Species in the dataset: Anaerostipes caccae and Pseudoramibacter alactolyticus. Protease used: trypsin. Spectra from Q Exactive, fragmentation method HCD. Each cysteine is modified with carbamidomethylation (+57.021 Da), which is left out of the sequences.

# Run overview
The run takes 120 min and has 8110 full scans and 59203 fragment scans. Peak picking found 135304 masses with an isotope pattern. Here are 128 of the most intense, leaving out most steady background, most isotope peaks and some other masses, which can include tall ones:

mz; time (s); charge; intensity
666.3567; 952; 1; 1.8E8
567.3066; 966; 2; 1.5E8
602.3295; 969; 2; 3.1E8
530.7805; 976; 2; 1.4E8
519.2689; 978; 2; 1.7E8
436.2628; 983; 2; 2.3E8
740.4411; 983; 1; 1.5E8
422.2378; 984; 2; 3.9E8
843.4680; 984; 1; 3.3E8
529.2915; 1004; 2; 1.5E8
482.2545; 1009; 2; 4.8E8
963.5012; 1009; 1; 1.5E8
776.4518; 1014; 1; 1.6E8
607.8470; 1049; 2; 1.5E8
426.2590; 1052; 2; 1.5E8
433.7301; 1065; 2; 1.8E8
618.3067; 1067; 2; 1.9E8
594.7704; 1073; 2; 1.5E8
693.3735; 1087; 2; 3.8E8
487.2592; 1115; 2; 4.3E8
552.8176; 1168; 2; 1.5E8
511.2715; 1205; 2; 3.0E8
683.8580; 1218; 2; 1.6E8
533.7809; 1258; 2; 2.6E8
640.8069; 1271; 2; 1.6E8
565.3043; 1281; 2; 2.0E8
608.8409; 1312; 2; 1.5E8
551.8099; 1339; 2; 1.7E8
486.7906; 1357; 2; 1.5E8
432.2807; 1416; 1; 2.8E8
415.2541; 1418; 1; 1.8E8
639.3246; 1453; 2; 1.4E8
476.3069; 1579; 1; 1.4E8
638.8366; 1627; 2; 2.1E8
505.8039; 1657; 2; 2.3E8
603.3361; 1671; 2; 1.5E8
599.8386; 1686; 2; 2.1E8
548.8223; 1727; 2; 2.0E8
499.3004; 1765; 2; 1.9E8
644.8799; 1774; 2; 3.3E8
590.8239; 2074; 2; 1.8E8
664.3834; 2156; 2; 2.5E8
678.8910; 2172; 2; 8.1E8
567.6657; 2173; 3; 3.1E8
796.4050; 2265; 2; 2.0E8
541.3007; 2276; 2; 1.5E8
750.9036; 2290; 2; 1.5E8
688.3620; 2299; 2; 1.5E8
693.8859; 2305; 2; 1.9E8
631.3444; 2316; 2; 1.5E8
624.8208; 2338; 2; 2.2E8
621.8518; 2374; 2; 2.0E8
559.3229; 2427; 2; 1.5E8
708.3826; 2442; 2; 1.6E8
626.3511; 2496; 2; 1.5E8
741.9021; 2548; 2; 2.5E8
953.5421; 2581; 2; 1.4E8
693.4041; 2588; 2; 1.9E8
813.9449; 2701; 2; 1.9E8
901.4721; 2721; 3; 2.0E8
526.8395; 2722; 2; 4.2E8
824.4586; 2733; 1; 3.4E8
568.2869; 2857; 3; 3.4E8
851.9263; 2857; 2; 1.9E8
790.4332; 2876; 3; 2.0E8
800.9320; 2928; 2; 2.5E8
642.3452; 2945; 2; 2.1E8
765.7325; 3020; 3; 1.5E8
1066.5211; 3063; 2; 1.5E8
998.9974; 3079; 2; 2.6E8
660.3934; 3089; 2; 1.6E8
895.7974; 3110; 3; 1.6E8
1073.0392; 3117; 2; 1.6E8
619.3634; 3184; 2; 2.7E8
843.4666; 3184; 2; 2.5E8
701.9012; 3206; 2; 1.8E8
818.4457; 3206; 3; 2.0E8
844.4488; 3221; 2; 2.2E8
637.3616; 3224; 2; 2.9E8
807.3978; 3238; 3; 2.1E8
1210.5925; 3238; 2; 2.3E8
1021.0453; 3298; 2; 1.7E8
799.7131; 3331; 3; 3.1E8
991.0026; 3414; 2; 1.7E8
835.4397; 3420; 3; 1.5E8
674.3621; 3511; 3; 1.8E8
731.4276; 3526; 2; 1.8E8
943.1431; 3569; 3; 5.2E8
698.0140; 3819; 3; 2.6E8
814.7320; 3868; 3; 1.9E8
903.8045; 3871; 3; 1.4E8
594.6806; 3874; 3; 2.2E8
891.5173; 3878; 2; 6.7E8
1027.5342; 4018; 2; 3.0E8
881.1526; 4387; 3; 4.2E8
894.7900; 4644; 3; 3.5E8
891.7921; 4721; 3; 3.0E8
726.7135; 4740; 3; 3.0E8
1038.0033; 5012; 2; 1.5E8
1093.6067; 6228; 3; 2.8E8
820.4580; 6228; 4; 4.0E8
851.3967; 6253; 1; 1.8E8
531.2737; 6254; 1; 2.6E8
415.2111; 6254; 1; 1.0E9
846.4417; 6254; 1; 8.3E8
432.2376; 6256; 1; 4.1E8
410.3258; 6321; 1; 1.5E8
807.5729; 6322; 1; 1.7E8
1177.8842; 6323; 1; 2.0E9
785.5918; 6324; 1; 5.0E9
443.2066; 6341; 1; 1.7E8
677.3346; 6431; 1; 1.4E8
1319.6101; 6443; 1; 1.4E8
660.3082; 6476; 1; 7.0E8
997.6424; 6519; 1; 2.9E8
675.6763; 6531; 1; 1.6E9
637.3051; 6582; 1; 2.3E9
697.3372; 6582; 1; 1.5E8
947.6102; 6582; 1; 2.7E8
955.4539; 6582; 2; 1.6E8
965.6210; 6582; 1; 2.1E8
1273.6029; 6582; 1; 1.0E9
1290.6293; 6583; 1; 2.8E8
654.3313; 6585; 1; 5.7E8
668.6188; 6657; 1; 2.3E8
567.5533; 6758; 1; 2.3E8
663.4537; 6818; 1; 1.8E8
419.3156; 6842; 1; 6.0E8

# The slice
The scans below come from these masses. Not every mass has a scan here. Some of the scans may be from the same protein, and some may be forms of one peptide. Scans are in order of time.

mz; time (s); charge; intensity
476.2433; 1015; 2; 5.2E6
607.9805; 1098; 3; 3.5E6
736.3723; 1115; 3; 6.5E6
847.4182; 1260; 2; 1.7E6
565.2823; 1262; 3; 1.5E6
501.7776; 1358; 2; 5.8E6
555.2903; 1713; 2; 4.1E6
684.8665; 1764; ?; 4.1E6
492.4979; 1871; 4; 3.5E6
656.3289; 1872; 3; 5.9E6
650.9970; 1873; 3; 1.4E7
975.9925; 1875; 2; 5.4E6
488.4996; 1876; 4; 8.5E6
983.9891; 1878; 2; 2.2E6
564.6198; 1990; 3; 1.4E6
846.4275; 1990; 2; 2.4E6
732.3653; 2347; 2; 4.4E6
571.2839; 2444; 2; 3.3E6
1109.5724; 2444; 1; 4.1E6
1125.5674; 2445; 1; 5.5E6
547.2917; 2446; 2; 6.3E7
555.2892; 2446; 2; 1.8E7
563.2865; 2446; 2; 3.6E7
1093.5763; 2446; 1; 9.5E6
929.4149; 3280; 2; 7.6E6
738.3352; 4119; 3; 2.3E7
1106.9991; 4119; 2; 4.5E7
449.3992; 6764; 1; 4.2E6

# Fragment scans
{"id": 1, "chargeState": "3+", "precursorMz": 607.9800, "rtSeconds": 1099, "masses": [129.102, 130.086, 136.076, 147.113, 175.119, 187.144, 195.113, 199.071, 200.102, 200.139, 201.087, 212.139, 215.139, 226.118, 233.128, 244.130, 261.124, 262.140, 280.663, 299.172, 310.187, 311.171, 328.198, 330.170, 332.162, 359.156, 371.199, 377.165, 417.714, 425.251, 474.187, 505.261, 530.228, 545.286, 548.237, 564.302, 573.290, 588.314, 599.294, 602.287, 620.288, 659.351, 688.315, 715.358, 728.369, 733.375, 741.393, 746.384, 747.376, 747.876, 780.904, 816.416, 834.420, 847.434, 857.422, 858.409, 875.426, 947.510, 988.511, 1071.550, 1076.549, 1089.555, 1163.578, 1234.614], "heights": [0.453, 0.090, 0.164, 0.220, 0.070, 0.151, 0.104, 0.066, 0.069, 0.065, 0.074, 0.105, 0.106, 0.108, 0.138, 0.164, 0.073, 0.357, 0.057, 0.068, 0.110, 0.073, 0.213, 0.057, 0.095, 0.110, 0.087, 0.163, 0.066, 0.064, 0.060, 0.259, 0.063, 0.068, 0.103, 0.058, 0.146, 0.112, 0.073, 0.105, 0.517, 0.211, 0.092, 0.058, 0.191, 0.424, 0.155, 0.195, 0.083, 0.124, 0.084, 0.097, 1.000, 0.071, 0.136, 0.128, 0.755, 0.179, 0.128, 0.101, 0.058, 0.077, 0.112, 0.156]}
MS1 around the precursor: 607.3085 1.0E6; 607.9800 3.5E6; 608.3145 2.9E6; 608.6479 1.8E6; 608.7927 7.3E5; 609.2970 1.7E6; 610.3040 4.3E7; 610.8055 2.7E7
Best candidate: KAQPYASEITIDKDDK (99%)
From: Phosphocarrier, HPr family (HMP0721_0030, E6MDE8)
Marked peaks: 129.10 y1-H2O, 130.09 y1-NH3, 136.08 imm(Y), 147.11 y1, 187.14 internal IT-CO, 200.10 internal AQ, 200.14 b2, 215.14 internal IT, 226.12 internal QP, 233.13 internal PY-CO, 244.13 y2-H2O, 261.12 internal PY, 262.14 y2, 310.19 b3-H2O, 311.17 b3-NH3, 328.20 b3, 332.16 internal PYA, 359.16 y3-H2O, 377.17 y3, 417.71 y7^2+, 425.25 b4, 474.19 internal DKDD, 505.26 y4, 545.29 b10^2+, 548.24 internal PYASE, 573.29 y10-H2O^2+, 588.31 b5, 620.29 y5, 659.35 b6, 715.36 y6-H2O, 728.37 b7-H2O, 733.38 y6, 746.38 b7, 747.88 y13^2+, 780.90 b14^2+, 816.42 y7-H2O, 834.42 y7, 847.43 a8, 857.42 b8-H2O, 875.43 b8, 947.51 y8, 988.51 b9, 1071.55 b10-H2O, 1076.55 y9, 1089.56 b10, 1163.58 y10, 1234.61 y11

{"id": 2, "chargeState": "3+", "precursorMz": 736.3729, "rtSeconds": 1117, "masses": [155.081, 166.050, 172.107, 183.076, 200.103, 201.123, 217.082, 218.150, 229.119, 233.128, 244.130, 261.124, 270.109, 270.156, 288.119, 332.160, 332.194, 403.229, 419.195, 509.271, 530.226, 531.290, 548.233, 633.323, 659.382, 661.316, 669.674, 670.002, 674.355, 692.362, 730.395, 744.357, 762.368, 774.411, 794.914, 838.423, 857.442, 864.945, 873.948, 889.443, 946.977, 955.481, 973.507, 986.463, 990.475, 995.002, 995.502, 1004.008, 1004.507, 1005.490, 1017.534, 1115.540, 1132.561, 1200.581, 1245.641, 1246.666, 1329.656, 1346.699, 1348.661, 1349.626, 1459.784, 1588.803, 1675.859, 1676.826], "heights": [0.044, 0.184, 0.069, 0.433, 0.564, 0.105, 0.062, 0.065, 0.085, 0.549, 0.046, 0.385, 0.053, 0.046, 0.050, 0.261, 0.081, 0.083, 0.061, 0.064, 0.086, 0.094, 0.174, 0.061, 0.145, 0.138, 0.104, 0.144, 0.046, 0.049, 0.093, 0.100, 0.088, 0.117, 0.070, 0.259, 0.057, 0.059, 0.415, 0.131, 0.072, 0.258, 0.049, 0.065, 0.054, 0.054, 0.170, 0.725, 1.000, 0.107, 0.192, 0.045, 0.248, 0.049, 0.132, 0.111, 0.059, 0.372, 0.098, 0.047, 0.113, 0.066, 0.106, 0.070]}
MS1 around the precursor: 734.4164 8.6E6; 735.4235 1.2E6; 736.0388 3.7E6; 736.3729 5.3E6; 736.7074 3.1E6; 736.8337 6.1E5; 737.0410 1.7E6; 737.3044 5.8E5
Best candidate: AQPYASEITIDKDDKQANAK selected as M+1 (99%)
From: Phosphocarrier, HPr family (HMP0721_0030, E6MDE8)
Marked peaks: 172.11 a2, 183.08 b2-NH3, 200.10 b2, 201.12 y2-NH3, 217.08 internal SE, 218.15 y2, 229.12 internal ID, 233.13 internal PY-CO, 244.13 internal DK, 261.12 internal PY, 270.11 internal ASE-H2O, 288.12 internal ASE, 332.16 internal PYA, 332.19 y3, 403.23 y4, 419.20 internal PYAS, 509.27 y9^2+, 531.29 y5, 548.23 internal PYASE, 659.38 y6, 661.32 internal PYASEI, 669.67 y18^3+, 730.40 y13^2+, 774.41 y7, 794.91 y14^2+, 838.42 b15^2+, 864.95 y16-H2O^2+, 873.95 y16^2+, 889.44 y8, 946.98 y17-NH3^2+, 955.48 y17^2+, 986.46 b18-NH3^2+, 995.00 y18-H2O^2+, 995.50 y18-NH3^2+, 1004.01 y18^2+, 1004.51 y18^2+ 13C, 1017.53 y9, 1115.54 y10-NH3, 1132.56 y10, 1245.64 y11, 1329.66 y12-NH3, 1346.70 y12, 1459.78 y13, 1588.80 y14, 1675.86 y15

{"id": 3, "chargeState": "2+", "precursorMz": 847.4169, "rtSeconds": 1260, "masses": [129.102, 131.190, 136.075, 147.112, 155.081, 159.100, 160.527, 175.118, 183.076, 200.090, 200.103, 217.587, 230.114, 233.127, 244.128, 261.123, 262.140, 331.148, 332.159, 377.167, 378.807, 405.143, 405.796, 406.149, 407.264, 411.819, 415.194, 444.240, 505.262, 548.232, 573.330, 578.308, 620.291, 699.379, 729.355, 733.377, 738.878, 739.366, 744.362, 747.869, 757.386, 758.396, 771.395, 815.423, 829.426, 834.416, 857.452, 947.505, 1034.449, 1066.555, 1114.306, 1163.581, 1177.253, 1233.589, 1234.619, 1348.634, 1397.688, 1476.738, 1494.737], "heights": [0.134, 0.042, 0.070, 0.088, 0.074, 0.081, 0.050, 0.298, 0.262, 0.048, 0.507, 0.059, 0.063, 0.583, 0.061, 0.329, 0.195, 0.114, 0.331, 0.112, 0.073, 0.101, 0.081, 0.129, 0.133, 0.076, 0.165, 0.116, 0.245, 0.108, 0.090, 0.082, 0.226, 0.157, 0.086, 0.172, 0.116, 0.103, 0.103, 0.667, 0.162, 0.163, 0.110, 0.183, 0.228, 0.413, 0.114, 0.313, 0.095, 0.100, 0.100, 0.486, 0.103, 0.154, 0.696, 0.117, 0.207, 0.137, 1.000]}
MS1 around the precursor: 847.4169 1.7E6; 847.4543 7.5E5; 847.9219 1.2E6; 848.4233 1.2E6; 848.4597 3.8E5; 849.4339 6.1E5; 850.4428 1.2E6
Compared with scan 1, the neutral mass is about 128.10 Da lighter. Recurring here: scan 1's y4, y5, y6, y7, y8, y10, y11 and y13^2+. Moved by the same mass: scan 1's b3 to 200.10 (b2 here).
Best candidate: AQPYASEITIDKDDK (99%)
From: Phosphocarrier, HPr family (HMP0721_0030, E6MDE8)
Marked peaks: 129.10 y1-H2O, 136.08 imm(Y), 147.11 y1, 183.08 b2-NH3, 200.10 b2, 233.13 internal PY-CO, 244.13 y2-H2O, 261.12 internal PY, 262.14 y2, 332.16 internal PYA, 377.17 y3, 505.26 y4, 620.29 y5, 733.38 y6, 747.87 y13^2+, 834.42 y7, 947.51 y8, 1163.58 y10, 1234.62 y11, 1397.69 y12, 1476.74 y13-H2O, 1494.74 y13

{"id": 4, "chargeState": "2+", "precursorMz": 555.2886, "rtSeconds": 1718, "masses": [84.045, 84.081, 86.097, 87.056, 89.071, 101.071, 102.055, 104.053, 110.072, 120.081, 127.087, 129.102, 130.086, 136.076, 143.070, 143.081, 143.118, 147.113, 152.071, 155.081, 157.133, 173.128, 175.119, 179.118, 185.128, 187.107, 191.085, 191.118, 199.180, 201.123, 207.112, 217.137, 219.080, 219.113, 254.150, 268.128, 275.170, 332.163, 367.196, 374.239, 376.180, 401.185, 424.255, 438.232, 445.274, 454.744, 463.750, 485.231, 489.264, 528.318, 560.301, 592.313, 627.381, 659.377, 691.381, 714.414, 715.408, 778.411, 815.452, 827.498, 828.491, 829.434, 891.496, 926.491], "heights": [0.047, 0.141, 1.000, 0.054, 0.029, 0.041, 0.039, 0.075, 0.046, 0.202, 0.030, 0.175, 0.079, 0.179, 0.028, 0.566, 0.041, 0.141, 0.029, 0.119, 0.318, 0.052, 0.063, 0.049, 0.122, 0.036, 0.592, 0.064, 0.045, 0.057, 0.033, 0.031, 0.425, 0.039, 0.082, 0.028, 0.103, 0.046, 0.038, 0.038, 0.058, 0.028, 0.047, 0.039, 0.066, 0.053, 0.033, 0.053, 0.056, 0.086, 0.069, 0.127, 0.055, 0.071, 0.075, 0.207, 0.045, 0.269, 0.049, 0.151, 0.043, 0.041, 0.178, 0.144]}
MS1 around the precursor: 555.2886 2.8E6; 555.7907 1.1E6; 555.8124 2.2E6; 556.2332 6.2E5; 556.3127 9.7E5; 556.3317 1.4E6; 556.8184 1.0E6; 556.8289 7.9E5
Best candidate: SMLSVM(ox)GLGAK (99%)
From: Phosphocarrier, HPr family (HMP0721_0030, E6MDE8)
Marked peaks: 84.08 imm(K-NH3), 86.10 imm(L/I), 104.05 imm(M), 129.10 y1-H2O, 130.09 y1-NH3, 147.11 y1, 187.11 internal SV, 191.09 a2, 201.12 y2-NH3, 219.08 b2, 275.17 y3, 332.16 b3, 401.19 b4-H2O, 445.27 y5, 592.31 y6, 627.38 y7-CH4SO, 691.38 y7, 714.41 y8-CH4SO, 778.41 y8, 827.50 y9-CH4SO, 891.50 y9

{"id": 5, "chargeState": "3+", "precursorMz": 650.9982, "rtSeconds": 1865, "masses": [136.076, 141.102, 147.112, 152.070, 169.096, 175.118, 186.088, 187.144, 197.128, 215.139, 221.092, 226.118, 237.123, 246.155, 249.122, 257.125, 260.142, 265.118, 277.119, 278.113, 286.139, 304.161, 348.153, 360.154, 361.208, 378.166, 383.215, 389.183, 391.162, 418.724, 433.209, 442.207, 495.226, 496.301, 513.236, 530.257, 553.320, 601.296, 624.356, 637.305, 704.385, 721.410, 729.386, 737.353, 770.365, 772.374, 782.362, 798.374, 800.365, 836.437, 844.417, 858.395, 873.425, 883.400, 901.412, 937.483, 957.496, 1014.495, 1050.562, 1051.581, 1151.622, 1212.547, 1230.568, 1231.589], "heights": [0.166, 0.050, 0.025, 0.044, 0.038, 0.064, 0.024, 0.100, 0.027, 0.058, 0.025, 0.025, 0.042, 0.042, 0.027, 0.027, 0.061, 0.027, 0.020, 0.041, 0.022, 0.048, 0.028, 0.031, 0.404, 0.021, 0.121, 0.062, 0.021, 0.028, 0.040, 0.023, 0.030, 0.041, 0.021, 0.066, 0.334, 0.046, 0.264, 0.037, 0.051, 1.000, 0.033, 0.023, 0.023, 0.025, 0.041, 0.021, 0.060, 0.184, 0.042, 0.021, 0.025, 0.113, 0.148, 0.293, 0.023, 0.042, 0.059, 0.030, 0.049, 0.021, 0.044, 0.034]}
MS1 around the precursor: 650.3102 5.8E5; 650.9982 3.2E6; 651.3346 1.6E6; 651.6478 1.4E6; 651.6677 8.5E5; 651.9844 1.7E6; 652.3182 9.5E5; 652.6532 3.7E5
Best candidate: MKEFTYTITDPAGIHAR (99%)
From: Phosphocarrier, HPr family (HMP0721_0030, E6MDE8)
Marked peaks: 136.08 imm(Y), 141.10 internal PA-CO, 169.10 internal PA, 175.12 y1, 187.14 internal TI-CO, 197.13 internal TI-H2O, 215.14 internal TI, 226.12 internal PAG, 237.12 internal TY-CO, 246.16 y2, 249.12 internal FT, 260.14 b2, 265.12 internal TY, 277.12 internal EF, 360.15 internal EFT-H2O, 361.21 y7^2+, 378.17 internal EFT, 383.22 y3, 389.18 b3, 418.72 y8^2+, 442.21 b7-H2O^2+, 496.30 y4, 513.24 internal FTYT, 553.32 y5, 624.36 y6, 637.31 b5, 704.39 y7-NH3, 721.41 y7, 772.37 a6, 800.37 b6, 836.44 y8, 844.42 b15-H2O^2+, 883.40 b7-H2O, 901.41 b7, 937.48 y9, 1014.50 b8, 1050.56 y10, 1151.62 y11, 1230.57 b10

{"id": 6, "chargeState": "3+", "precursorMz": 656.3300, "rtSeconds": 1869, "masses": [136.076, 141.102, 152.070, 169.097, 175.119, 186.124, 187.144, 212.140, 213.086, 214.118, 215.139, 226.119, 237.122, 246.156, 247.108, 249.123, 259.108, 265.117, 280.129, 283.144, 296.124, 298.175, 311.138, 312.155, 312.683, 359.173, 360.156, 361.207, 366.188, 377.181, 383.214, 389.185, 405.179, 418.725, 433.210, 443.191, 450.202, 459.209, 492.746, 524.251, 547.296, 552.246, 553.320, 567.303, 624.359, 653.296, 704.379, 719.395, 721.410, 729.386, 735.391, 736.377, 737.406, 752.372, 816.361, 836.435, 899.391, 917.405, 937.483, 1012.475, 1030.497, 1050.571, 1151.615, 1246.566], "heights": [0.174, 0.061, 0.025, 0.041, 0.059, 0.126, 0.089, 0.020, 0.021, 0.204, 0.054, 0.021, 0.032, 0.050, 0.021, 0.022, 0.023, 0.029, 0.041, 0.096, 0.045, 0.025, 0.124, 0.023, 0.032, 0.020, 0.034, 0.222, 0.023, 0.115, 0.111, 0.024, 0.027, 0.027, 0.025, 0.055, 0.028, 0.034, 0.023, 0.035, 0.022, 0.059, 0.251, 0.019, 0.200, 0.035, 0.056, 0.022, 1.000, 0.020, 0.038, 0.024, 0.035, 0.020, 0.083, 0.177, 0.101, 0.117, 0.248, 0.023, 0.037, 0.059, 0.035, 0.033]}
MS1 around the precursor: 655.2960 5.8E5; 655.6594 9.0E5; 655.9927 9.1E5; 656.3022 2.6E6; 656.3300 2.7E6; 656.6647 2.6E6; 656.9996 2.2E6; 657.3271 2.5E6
Relative to scan 5, the neutral mass is about 16.00 Da heavier. Shared peaks include scan 5's y6, y7, y7^2+, y8, y8^2+, y9, y10 and y11. Shifted by that mass: that scan's b3 to 405.18, b5 to 653.30, b6 to 816.36, b7 to 917.41, b8 to 1030.50.
Best candidate: M(ox)KEFTYTITDPAGIHAR (99%)
From: Phosphocarrier, HPr family (HMP0721_0030, E6MDE8)
Marked peaks: 136.08 imm(Y), 141.10 internal PA-CO, 169.10 internal PA, 175.12 y1, 187.14 internal TI-CO, 212.14 b2-CH4SO, 213.09 internal DP, 215.14 internal TI, 226.12 internal PAG, 237.12 internal TY-CO, 246.16 y2, 247.11 internal TY-H2O, 249.12 internal FT, 259.11 b2-NH3, 265.12 internal TY, 312.68 y6^2+, 361.21 y7^2+, 366.19 y3-NH3, 377.18 a3, 383.21 y3, 405.18 b3, 418.73 y8^2+, 450.20 b7-H2O^2+, 459.21 b7^2+, 524.25 a4, 547.30 internal PAGIHA, 552.25 b4, 553.32 y5, 567.30 y11-H2O^2+, 624.36 y6, 653.30 b5, 704.38 y7-NH3, 721.41 y7, 816.36 b6, 836.44 y8, 899.39 b7-H2O, 917.41 b7, 937.48 y9, 1012.48 b8-H2O, 1030.50 b8, 1050.57 y10, 1151.62 y11, 1246.57 b10

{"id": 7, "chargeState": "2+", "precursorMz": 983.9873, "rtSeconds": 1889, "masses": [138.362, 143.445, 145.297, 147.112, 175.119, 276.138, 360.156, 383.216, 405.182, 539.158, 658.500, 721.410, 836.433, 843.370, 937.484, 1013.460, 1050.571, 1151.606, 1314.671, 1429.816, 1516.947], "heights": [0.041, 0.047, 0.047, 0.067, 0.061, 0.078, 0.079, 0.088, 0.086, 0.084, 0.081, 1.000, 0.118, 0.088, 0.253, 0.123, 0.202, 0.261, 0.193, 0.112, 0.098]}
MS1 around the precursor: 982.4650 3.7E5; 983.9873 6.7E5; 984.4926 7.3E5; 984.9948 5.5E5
The same neutral mass as scan 6, at another charge and at about the same time. Shared peaks include scan 6's b3, y1, y3, y7, y8, y9, y10 and y11.
Best candidate: M(ox)KEFTYTITDPAGIHAR (99%)
From: Phosphocarrier, HPr family (HMP0721_0030, E6MDE8)
Marked peaks: 175.12 y1, 276.14 b2, 383.22 y3, 405.18 b3, 721.41 y7, 836.43 y8, 937.48 y9, 1013.46 b8-NH3, 1050.57 y10, 1151.61 y11, 1314.67 y12

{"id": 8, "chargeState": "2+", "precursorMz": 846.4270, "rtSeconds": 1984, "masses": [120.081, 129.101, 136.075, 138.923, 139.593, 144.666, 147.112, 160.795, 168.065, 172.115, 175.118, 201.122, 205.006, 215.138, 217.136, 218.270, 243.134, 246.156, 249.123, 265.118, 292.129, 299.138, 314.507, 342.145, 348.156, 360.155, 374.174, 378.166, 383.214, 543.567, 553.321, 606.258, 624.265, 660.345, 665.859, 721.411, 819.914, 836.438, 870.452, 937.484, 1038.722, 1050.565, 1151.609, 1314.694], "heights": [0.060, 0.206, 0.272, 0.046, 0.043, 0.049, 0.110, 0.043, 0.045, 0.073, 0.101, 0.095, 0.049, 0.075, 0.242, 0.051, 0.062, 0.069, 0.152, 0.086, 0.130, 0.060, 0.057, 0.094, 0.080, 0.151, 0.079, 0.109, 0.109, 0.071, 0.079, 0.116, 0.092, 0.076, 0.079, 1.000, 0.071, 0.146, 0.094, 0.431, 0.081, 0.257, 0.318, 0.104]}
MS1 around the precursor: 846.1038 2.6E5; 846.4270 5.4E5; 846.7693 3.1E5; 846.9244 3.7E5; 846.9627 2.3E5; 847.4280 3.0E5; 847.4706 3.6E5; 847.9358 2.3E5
Compared with scan 5, the neutral mass is about 259.13 Da lighter. The peaks in common include that scan's y2, y3, y5, y7, y8, y9, y10 and y11. Moved by the same mass: that scan's b5 to 378.17 (b3 here).
Best candidate: EFTYTITDPAGIHAR (99%)
From: Phosphocarrier, HPr family (HMP0721_0030, E6MDE8)
Marked peaks: 120.08 imm(F), 136.08 imm(Y), 175.12 y1, 215.14 internal TI, 246.16 y2, 249.12 a2, 265.12 internal TY, 360.16 b3-H2O, 378.17 b3, 383.21 y3, 553.32 y5, 624.27 b5-H2O, 721.41 y7, 836.44 y8, 937.48 y9, 1050.57 y10, 1151.61 y11

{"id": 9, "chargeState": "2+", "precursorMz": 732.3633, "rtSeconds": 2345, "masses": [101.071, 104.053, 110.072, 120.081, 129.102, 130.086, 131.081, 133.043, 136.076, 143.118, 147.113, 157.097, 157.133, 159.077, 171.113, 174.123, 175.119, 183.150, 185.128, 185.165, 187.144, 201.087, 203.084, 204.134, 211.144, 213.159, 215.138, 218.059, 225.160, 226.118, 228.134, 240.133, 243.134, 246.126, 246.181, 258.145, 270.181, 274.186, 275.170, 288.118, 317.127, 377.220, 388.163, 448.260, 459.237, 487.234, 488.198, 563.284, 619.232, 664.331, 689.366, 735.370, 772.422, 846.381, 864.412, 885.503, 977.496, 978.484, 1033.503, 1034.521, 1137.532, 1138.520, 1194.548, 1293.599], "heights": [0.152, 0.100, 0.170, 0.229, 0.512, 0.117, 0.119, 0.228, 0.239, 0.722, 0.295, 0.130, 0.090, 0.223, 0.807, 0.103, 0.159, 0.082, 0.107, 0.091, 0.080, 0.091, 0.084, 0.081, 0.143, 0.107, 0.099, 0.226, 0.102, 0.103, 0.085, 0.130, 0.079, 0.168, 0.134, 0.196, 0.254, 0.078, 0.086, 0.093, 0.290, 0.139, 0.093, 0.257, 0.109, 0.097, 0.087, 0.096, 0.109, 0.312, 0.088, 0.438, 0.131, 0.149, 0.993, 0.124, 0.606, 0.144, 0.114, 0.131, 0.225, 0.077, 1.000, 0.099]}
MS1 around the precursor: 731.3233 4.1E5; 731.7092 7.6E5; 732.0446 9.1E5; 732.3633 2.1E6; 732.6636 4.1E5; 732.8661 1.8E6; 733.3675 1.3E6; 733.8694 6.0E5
Best candidate: GLVGCIEATDAMVK (99%)
From: BMC domain protein (HMP0721_2480, E6MKE4)
Marked peaks: 104.05 imm(M), 129.10 y1-H2O, 130.09 y1-NH3, 133.04 imm(C(cam)), 143.12 a2, 147.11 y1, 157.10 internal VG, 171.11 b2, 185.17 internal LV-CO, 201.09 internal EA, 203.08 internal AM, 213.16 internal LV, 215.14 internal IE-CO, 218.06 internal GC, 243.13 internal IE, 246.18 y2, 270.18 b3, 288.12 internal ATD, 317.13 internal VGC, 377.22 y3, 448.26 y4, 459.24 a5, 487.23 b5, 563.28 y5, 664.33 y6, 735.37 y7, 864.41 y8, 977.50 y9, 1137.53 y10, 1194.55 y11

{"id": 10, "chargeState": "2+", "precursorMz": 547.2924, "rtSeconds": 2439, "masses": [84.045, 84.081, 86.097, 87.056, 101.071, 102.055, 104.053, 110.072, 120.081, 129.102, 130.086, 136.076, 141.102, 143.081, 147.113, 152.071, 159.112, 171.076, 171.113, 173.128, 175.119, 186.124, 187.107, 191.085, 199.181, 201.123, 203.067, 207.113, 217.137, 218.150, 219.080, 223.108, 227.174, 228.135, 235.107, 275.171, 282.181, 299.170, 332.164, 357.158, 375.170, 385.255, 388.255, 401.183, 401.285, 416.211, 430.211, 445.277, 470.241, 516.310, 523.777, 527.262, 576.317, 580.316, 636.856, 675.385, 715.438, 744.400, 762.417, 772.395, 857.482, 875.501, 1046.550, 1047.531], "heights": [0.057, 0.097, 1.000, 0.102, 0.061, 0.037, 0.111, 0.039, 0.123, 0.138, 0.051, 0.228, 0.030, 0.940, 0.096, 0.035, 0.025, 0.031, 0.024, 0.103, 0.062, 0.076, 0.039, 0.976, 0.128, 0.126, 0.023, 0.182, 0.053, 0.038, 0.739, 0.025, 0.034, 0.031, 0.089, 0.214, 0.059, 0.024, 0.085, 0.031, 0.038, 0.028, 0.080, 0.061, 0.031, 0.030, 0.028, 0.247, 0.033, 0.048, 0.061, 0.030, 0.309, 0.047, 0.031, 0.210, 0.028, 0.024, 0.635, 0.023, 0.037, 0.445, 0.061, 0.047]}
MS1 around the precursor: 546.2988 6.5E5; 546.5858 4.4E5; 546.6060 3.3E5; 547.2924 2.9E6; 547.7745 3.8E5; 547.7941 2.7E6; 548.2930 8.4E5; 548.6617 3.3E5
Against scan 4, the neutral mass is about 15.99 Da lighter. Shared peaks include scan 4's b2, b3, y1, y3 and y5. Moved by the same mass: that scan's y6 to 576.32, y7 to 675.39, y8 to 762.42, y9 to 875.50.
Best candidate: SMLSVMGLGAK (99%)
From: Phosphocarrier, HPr family (HMP0721_0030, E6MDE8)
Marked peaks: 84.08 imm(K-NH3), 86.10 imm(L/I), 104.05 imm(M), 129.10 y1-H2O, 130.09 y1-NH3, 147.11 y1, 159.11 internal SV-CO, 171.11 internal GL, 187.11 internal SV, 191.09 a2, 201.12 y2-NH3, 218.15 y2, 219.08 b2, 228.14 internal GLG, 275.17 y3, 299.17 internal GLGA, 332.16 b3, 375.17 internal SVMG, 388.26 y4, 401.18 b4-H2O, 445.28 y5, 576.32 y6, 675.39 y7, 744.40 y8-H2O, 762.42 y8, 875.50 y9

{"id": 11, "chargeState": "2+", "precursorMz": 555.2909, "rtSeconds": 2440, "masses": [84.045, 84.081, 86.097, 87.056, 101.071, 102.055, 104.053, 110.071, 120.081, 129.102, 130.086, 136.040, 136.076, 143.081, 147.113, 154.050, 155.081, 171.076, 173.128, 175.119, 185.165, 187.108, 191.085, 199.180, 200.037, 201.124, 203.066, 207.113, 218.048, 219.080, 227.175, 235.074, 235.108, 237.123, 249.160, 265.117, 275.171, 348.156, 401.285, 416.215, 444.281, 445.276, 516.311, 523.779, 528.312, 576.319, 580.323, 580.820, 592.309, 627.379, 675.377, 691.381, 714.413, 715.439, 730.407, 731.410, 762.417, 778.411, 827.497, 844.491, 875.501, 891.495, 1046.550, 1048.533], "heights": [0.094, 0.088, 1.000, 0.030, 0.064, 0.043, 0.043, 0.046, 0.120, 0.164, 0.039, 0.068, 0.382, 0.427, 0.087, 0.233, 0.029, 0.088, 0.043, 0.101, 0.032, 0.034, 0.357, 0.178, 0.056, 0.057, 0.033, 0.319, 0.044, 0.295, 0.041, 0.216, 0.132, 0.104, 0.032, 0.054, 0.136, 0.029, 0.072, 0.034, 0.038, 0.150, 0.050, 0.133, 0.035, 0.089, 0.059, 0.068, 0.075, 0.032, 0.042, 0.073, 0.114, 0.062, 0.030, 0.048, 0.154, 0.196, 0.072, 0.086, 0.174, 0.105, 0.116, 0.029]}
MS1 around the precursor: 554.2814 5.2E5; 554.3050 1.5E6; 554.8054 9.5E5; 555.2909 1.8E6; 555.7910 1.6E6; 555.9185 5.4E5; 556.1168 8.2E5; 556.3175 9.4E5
The same precursor as scan 4, but 12 min later. A modification may sit on another residue here, which would move the fragments between the two sites. The peaks in common include scan 4's y1, y3 and y5.
Best candidate: SM(ox)LSVMGLGAK (90%); or SMLSVM(ox)GLGAK (10%)
From: Phosphocarrier, HPr family (HMP0721_0030, E6MDE8)
Marked peaks, taking the likeliest candidate: 84.08 imm(K-NH3), 86.10 imm(L/I), 104.05 imm(M), 129.10 y1-H2O, 130.09 y1-NH3, 147.11 y1, 171.08 b2-CH4SO, 201.12 y2-NH3, 235.07 b2, 275.17 y3, 348.16 b3, 445.28 y5, 576.32 y6, 762.42 y8, 875.50 y9

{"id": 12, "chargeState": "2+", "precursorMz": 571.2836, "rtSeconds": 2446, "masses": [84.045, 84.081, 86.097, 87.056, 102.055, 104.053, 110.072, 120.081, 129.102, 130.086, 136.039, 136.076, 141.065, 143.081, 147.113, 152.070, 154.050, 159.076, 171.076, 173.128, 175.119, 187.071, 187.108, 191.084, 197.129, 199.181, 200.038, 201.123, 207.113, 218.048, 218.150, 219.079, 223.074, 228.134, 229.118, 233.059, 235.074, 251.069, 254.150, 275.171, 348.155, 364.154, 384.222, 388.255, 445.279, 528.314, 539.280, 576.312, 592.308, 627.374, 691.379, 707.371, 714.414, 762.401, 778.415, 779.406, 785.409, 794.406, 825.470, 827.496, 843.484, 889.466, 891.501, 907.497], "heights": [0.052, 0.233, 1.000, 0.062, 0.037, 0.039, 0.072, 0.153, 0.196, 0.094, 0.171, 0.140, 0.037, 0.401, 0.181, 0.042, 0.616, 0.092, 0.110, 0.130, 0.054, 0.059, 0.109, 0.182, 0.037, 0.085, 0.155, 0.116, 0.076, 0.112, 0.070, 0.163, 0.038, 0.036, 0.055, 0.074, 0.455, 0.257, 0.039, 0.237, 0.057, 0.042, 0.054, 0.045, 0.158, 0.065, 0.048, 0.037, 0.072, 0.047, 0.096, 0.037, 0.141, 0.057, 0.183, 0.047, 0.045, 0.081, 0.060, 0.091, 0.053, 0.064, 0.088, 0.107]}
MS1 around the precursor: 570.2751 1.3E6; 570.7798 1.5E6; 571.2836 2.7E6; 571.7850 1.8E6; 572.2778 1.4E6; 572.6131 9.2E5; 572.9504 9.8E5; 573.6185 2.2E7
Compared with scan 11, the neutral mass is about 31.99 Da heavier. Shared peaks include that scan's b2, b3, y1, y3 and y5. Shifted by that mass: scan 11's y8 to 794.41, y9 to 907.50.
Best candidate: SM(ox)LSVM(diox)GLGAK (80%)
From: Phosphocarrier, HPr family (HMP0721_0030, E6MDE8), if the peptide is right
Marked peaks: 84.08 imm(K-NH3), 86.10 imm(L/I), 104.05 imm(M), 129.10 y1-H2O, 130.09 y1-NH3, 147.11 y1, 171.08 b2-CH4SO, 201.12 y2-NH3, 218.15 y2, 228.13 internal GLG, 235.07 b2, 275.17 y3, 348.16 b3, 388.26 y4, 445.28 y5, 539.28 precursor-CH4SO^2+, 707.37 y7, 794.41 y8, 907.50 y9

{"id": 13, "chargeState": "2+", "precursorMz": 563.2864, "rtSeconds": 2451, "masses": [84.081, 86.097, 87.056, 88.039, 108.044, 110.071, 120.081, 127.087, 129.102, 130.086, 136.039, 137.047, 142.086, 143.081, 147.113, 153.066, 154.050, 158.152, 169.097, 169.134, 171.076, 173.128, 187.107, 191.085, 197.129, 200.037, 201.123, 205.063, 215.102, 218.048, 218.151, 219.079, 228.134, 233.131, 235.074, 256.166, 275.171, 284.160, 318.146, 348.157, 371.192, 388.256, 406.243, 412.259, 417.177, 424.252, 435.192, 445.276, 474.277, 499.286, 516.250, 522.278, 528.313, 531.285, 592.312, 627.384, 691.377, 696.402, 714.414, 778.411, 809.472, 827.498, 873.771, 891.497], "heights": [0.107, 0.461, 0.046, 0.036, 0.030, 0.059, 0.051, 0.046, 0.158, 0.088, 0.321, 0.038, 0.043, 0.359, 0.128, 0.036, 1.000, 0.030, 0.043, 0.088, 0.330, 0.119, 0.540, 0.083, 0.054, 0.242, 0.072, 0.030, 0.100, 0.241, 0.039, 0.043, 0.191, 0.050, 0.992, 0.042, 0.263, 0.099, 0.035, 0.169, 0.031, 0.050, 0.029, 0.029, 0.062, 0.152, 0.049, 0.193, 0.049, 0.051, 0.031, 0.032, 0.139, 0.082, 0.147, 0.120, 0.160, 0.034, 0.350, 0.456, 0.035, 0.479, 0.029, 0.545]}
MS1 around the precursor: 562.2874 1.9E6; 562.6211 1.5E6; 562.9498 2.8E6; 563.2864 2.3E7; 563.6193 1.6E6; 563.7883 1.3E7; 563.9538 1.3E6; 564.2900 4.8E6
Relative to scan 11, this peptide measures about 15.99 Da heavier. Shared peaks include that scan's b2, b3, y1, y3 and y5. Shifted by that mass: that scan's y6 to 592.31, y8 to 778.41, y9 to 891.50.
Best candidate: SM(ox)LSVM(ox)GLGAK (99%)
From: Phosphocarrier, HPr family (HMP0721_0030, E6MDE8)
Marked peaks: 84.08 imm(K-NH3), 86.10 imm(L/I), 129.10 y1-H2O, 130.09 y1-NH3, 147.11 y1, 171.08 b2-CH4SO, 201.12 y2-NH3, 218.15 y2, 228.13 internal GLG, 235.07 b2, 275.17 y3, 284.16 b3-CH4SO, 318.15 internal M(ox)GL, 348.16 b3, 371.19 b4-CH4SO, 388.26 y4, 417.18 b4-H2O, 435.19 b4, 445.28 y5, 516.25 b5-H2O, 528.31 y6-CH4SO, 531.29 precursor-CH4SO^2+, 592.31 y6, 627.38 y7-CH4SO, 691.38 y7, 714.41 y8-CH4SO, 778.41 y8, 827.50 y9-CH4SO, 891.50 y9

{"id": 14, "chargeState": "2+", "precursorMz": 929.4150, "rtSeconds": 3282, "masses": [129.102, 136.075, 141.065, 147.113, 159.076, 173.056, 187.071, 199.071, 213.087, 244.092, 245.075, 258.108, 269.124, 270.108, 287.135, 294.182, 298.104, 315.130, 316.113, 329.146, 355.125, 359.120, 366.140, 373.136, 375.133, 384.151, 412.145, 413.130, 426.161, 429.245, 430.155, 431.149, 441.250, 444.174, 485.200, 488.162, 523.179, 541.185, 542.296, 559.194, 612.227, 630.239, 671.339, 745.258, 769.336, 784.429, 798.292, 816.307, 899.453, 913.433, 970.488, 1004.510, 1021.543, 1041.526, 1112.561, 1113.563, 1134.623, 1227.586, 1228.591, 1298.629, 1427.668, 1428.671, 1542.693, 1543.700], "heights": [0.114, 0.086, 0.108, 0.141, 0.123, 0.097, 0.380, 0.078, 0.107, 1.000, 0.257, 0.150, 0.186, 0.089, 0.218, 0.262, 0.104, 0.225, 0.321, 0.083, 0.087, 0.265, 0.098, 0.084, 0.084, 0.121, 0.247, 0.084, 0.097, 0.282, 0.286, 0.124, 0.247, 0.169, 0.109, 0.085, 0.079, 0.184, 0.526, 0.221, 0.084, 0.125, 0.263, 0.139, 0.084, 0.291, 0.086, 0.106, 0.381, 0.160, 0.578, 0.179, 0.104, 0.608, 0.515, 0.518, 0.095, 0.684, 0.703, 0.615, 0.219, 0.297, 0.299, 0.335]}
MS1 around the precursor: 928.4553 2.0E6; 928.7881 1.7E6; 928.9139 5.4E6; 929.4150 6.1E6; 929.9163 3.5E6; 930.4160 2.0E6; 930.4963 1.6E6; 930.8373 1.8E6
Best candidate: ADGADEADAAADLETFFK selected as M+1 (99%)
From: Phosphocarrier, HPr family (HMP0721_0030, E6MDE8)
Marked peaks: 129.10 y1-H2O, 147.11 y1, 159.08 a2, 173.06 internal DG, 187.07 b2, 244.09 b3, 245.08 internal DE, 258.11 internal ADA, 287.14 a4, 294.18 y2, 298.10 internal ADE-H2O, 315.13 b4, 316.11 internal ADE, 329.15 internal ADAA, 359.12 internal DGAD, 373.14 internal GADE, 412.15 b5-H2O, 430.16 b5, 441.25 y3, 541.19 b6-H2O, 542.30 y4, 559.19 b6, 612.23 b7-H2O, 630.24 b7, 671.34 y5, 745.26 b8, 784.43 y6, 798.29 b9-H2O, 816.31 b9, 899.45 y7, 970.49 y8, 1041.53 y9, 1112.56 y10, 1113.56 y10 13C, 1227.59 y11, 1228.59 y11 13C, 1298.63 y12, 1427.67 y13, 1428.67 y13 13C, 1542.69 y14, 1543.70 y14 13C

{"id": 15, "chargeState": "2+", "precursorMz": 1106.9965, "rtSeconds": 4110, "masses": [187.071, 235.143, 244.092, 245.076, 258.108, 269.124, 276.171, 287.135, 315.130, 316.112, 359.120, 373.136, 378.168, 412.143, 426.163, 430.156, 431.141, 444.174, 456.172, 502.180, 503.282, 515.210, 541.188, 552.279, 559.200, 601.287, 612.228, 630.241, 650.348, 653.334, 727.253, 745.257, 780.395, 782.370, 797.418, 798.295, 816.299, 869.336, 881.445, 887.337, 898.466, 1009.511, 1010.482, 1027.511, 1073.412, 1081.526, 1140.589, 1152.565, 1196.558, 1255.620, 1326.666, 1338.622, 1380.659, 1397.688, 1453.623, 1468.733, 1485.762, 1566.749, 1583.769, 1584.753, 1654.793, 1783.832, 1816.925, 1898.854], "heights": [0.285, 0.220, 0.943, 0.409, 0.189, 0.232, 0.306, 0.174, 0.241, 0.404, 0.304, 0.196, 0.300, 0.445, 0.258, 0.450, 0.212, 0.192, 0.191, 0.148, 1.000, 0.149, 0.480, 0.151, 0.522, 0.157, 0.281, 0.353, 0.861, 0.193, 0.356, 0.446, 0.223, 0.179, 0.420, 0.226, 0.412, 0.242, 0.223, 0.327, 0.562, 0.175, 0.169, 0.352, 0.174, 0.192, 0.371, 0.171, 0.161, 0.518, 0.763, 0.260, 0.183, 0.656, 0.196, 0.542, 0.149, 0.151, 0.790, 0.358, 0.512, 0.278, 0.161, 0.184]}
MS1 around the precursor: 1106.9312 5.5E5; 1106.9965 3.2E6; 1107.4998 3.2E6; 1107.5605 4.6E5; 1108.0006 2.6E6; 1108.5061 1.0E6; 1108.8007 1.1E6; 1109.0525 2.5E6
Best candidate: ADGADEADAAADLETFFKENL (99%)
From: Phosphocarrier, HPr family (HMP0721_0030, E6MDE8)
Marked peaks: 187.07 b2, 244.09 b3, 245.08 internal DE, 258.11 internal ADA, 276.17 internal FK, 287.14 a4, 315.13 b4, 316.11 internal ADE, 359.12 internal DGAD, 373.14 internal GADE, 378.17 internal ETF, 412.14 b5-H2O, 430.16 b5, 431.14 internal DEAD, 503.28 y4, 541.19 b6-H2O, 552.28 internal FFKE, 559.20 b6, 612.23 b7-H2O, 630.24 b7, 650.35 y5, 727.25 b8-H2O, 745.26 b8, 780.40 y6-NH3, 797.42 y6, 798.30 b9-H2O, 816.30 b9, 869.34 b10-H2O, 881.45 y7-NH3, 887.34 b10, 898.47 y7, 1009.51 y8-H2O, 1010.48 y8-NH3, 1027.51 y8, 1073.41 b12, 1140.59 y9, 1255.62 y10, 1326.67 y11, 1380.66 y12-NH3, 1397.69 y12, 1468.73 y13, 1566.75 y14-NH3, 1583.77 y14, 1654.79 y15, 1783.83 y16, 1898.85 y17

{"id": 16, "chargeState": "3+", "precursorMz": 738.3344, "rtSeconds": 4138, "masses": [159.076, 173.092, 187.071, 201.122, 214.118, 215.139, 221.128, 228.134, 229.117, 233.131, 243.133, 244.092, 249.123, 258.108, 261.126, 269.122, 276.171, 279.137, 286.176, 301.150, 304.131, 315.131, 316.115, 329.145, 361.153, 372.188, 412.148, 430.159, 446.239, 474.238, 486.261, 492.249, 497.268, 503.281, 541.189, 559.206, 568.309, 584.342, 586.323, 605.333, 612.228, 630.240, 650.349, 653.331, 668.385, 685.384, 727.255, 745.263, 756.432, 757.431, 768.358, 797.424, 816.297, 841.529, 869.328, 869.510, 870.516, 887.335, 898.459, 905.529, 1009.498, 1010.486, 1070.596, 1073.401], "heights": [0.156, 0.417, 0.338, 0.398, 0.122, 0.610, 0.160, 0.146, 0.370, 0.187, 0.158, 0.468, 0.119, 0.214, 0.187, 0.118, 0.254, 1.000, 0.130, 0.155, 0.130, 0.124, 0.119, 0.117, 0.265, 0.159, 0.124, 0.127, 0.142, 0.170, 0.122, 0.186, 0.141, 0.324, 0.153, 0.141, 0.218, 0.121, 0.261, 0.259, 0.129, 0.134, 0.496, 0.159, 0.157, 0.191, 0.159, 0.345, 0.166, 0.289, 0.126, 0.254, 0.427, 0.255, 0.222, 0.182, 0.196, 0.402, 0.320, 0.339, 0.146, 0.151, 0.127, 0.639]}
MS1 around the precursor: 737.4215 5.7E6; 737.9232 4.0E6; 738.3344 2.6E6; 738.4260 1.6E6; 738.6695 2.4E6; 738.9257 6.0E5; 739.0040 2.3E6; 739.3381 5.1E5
The same neutral mass as scan 15, in a different charge state and at about the same time. Recurring here: that scan's b8, b9, b10, b12, y4, y5, y6 and y7.
Best candidate: ADGADEADAAADLETFFKENL (99%)
From: Phosphocarrier, HPr family (HMP0721_0030, E6MDE8)
Marked peaks: 159.08 a2, 187.07 b2, 214.12 internal AAA, 215.14 internal LE-CO, 221.13 internal TF-CO, 228.13 y2-H2O, 229.12 y2-NH3, 243.13 internal LE, 244.09 b3, 249.12 internal TF, 258.11 internal ADA, 276.17 internal FK, 315.13 b4, 316.12 internal ADE, 329.15 internal ADAA, 372.19 internal KEN, 412.15 b5-H2O, 430.16 b5, 486.26 y4-NH3, 503.28 y4, 541.19 b6-H2O, 559.21 b6, 612.23 b7-H2O, 630.24 b7, 650.35 y5, 727.26 b8-H2O, 745.26 b8, 797.42 y6, 816.30 b9, 869.33 b10-H2O, 887.34 b10, 898.46 y7, 1009.50 y8-H2O, 1010.49 y8-NH3, 1073.40 b12

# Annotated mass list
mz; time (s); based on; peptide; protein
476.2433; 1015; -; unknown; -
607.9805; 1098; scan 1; KAQPYASEITIDKDDK; Phosphocarrier, HPr family (E6MDE8)
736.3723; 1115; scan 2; AQPYASEITIDKDDKQANAK selected as M+1; Phosphocarrier, HPr family (E6MDE8)
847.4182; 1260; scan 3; AQPYASEITIDKDDK; Phosphocarrier, HPr family (E6MDE8)
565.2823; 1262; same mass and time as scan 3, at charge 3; AQPYASEITIDKDDK; Phosphocarrier, HPr family (E6MDE8)
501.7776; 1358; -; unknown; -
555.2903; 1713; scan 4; SMLSVM(ox)GLGAK; Phosphocarrier, HPr family (E6MDE8)
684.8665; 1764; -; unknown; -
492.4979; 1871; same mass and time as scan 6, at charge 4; M(ox)KEFTYTITDPAGIHAR; Phosphocarrier, HPr family (E6MDE8)
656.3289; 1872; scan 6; M(ox)KEFTYTITDPAGIHAR; Phosphocarrier, HPr family (E6MDE8)
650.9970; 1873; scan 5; MKEFTYTITDPAGIHAR; Phosphocarrier, HPr family (E6MDE8)
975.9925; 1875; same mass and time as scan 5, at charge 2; MKEFTYTITDPAGIHAR; Phosphocarrier, HPr family (E6MDE8)
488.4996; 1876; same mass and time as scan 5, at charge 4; MKEFTYTITDPAGIHAR; Phosphocarrier, HPr family (E6MDE8)
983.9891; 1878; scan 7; M(ox)KEFTYTITDPAGIHAR; Phosphocarrier, HPr family (E6MDE8)
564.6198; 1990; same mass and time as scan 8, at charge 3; EFTYTITDPAGIHAR; Phosphocarrier, HPr family (E6MDE8)
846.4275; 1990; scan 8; EFTYTITDPAGIHAR; Phosphocarrier, HPr family (E6MDE8)
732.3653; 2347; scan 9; GLVGCIEATDAMVK; BMC domain protein (E6MKE4)
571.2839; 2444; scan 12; SM(ox)LSVM(diox)GLGAK (uncertain); Phosphocarrier, HPr family (E6MDE8), if the peptide is right
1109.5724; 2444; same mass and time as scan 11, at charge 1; SM(ox)LSVMGLGAK (site uncertain); Phosphocarrier, HPr family (E6MDE8)
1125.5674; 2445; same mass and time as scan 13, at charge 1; SM(ox)LSVM(ox)GLGAK; Phosphocarrier, HPr family (E6MDE8)
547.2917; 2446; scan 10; SMLSVMGLGAK; Phosphocarrier, HPr family (E6MDE8)
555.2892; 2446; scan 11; SM(ox)LSVMGLGAK (site uncertain); Phosphocarrier, HPr family (E6MDE8)
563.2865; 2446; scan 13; SM(ox)LSVM(ox)GLGAK; Phosphocarrier, HPr family (E6MDE8)
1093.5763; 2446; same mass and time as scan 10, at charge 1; SMLSVMGLGAK; Phosphocarrier, HPr family (E6MDE8)
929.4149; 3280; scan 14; ADGADEADAAADLETFFK selected as M+1; Phosphocarrier, HPr family (E6MDE8)
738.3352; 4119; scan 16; ADGADEADAAADLETFFKENL; Phosphocarrier, HPr family (E6MDE8)
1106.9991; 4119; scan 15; ADGADEADAAADLETFFKENL; Phosphocarrier, HPr family (E6MDE8)
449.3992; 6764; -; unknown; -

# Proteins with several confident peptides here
- Scans 1, 2, 3, 4, 5, 6, 7, 8, 10, 11, 13, 14, 15 and 16: 8 peptides of Phosphocarrier, HPr family (HMP0721_0030, E6MDE8). These scans cover residues 1-17, 25-56 and 65-85 of its 85 residues. Scan 12 may belong here too.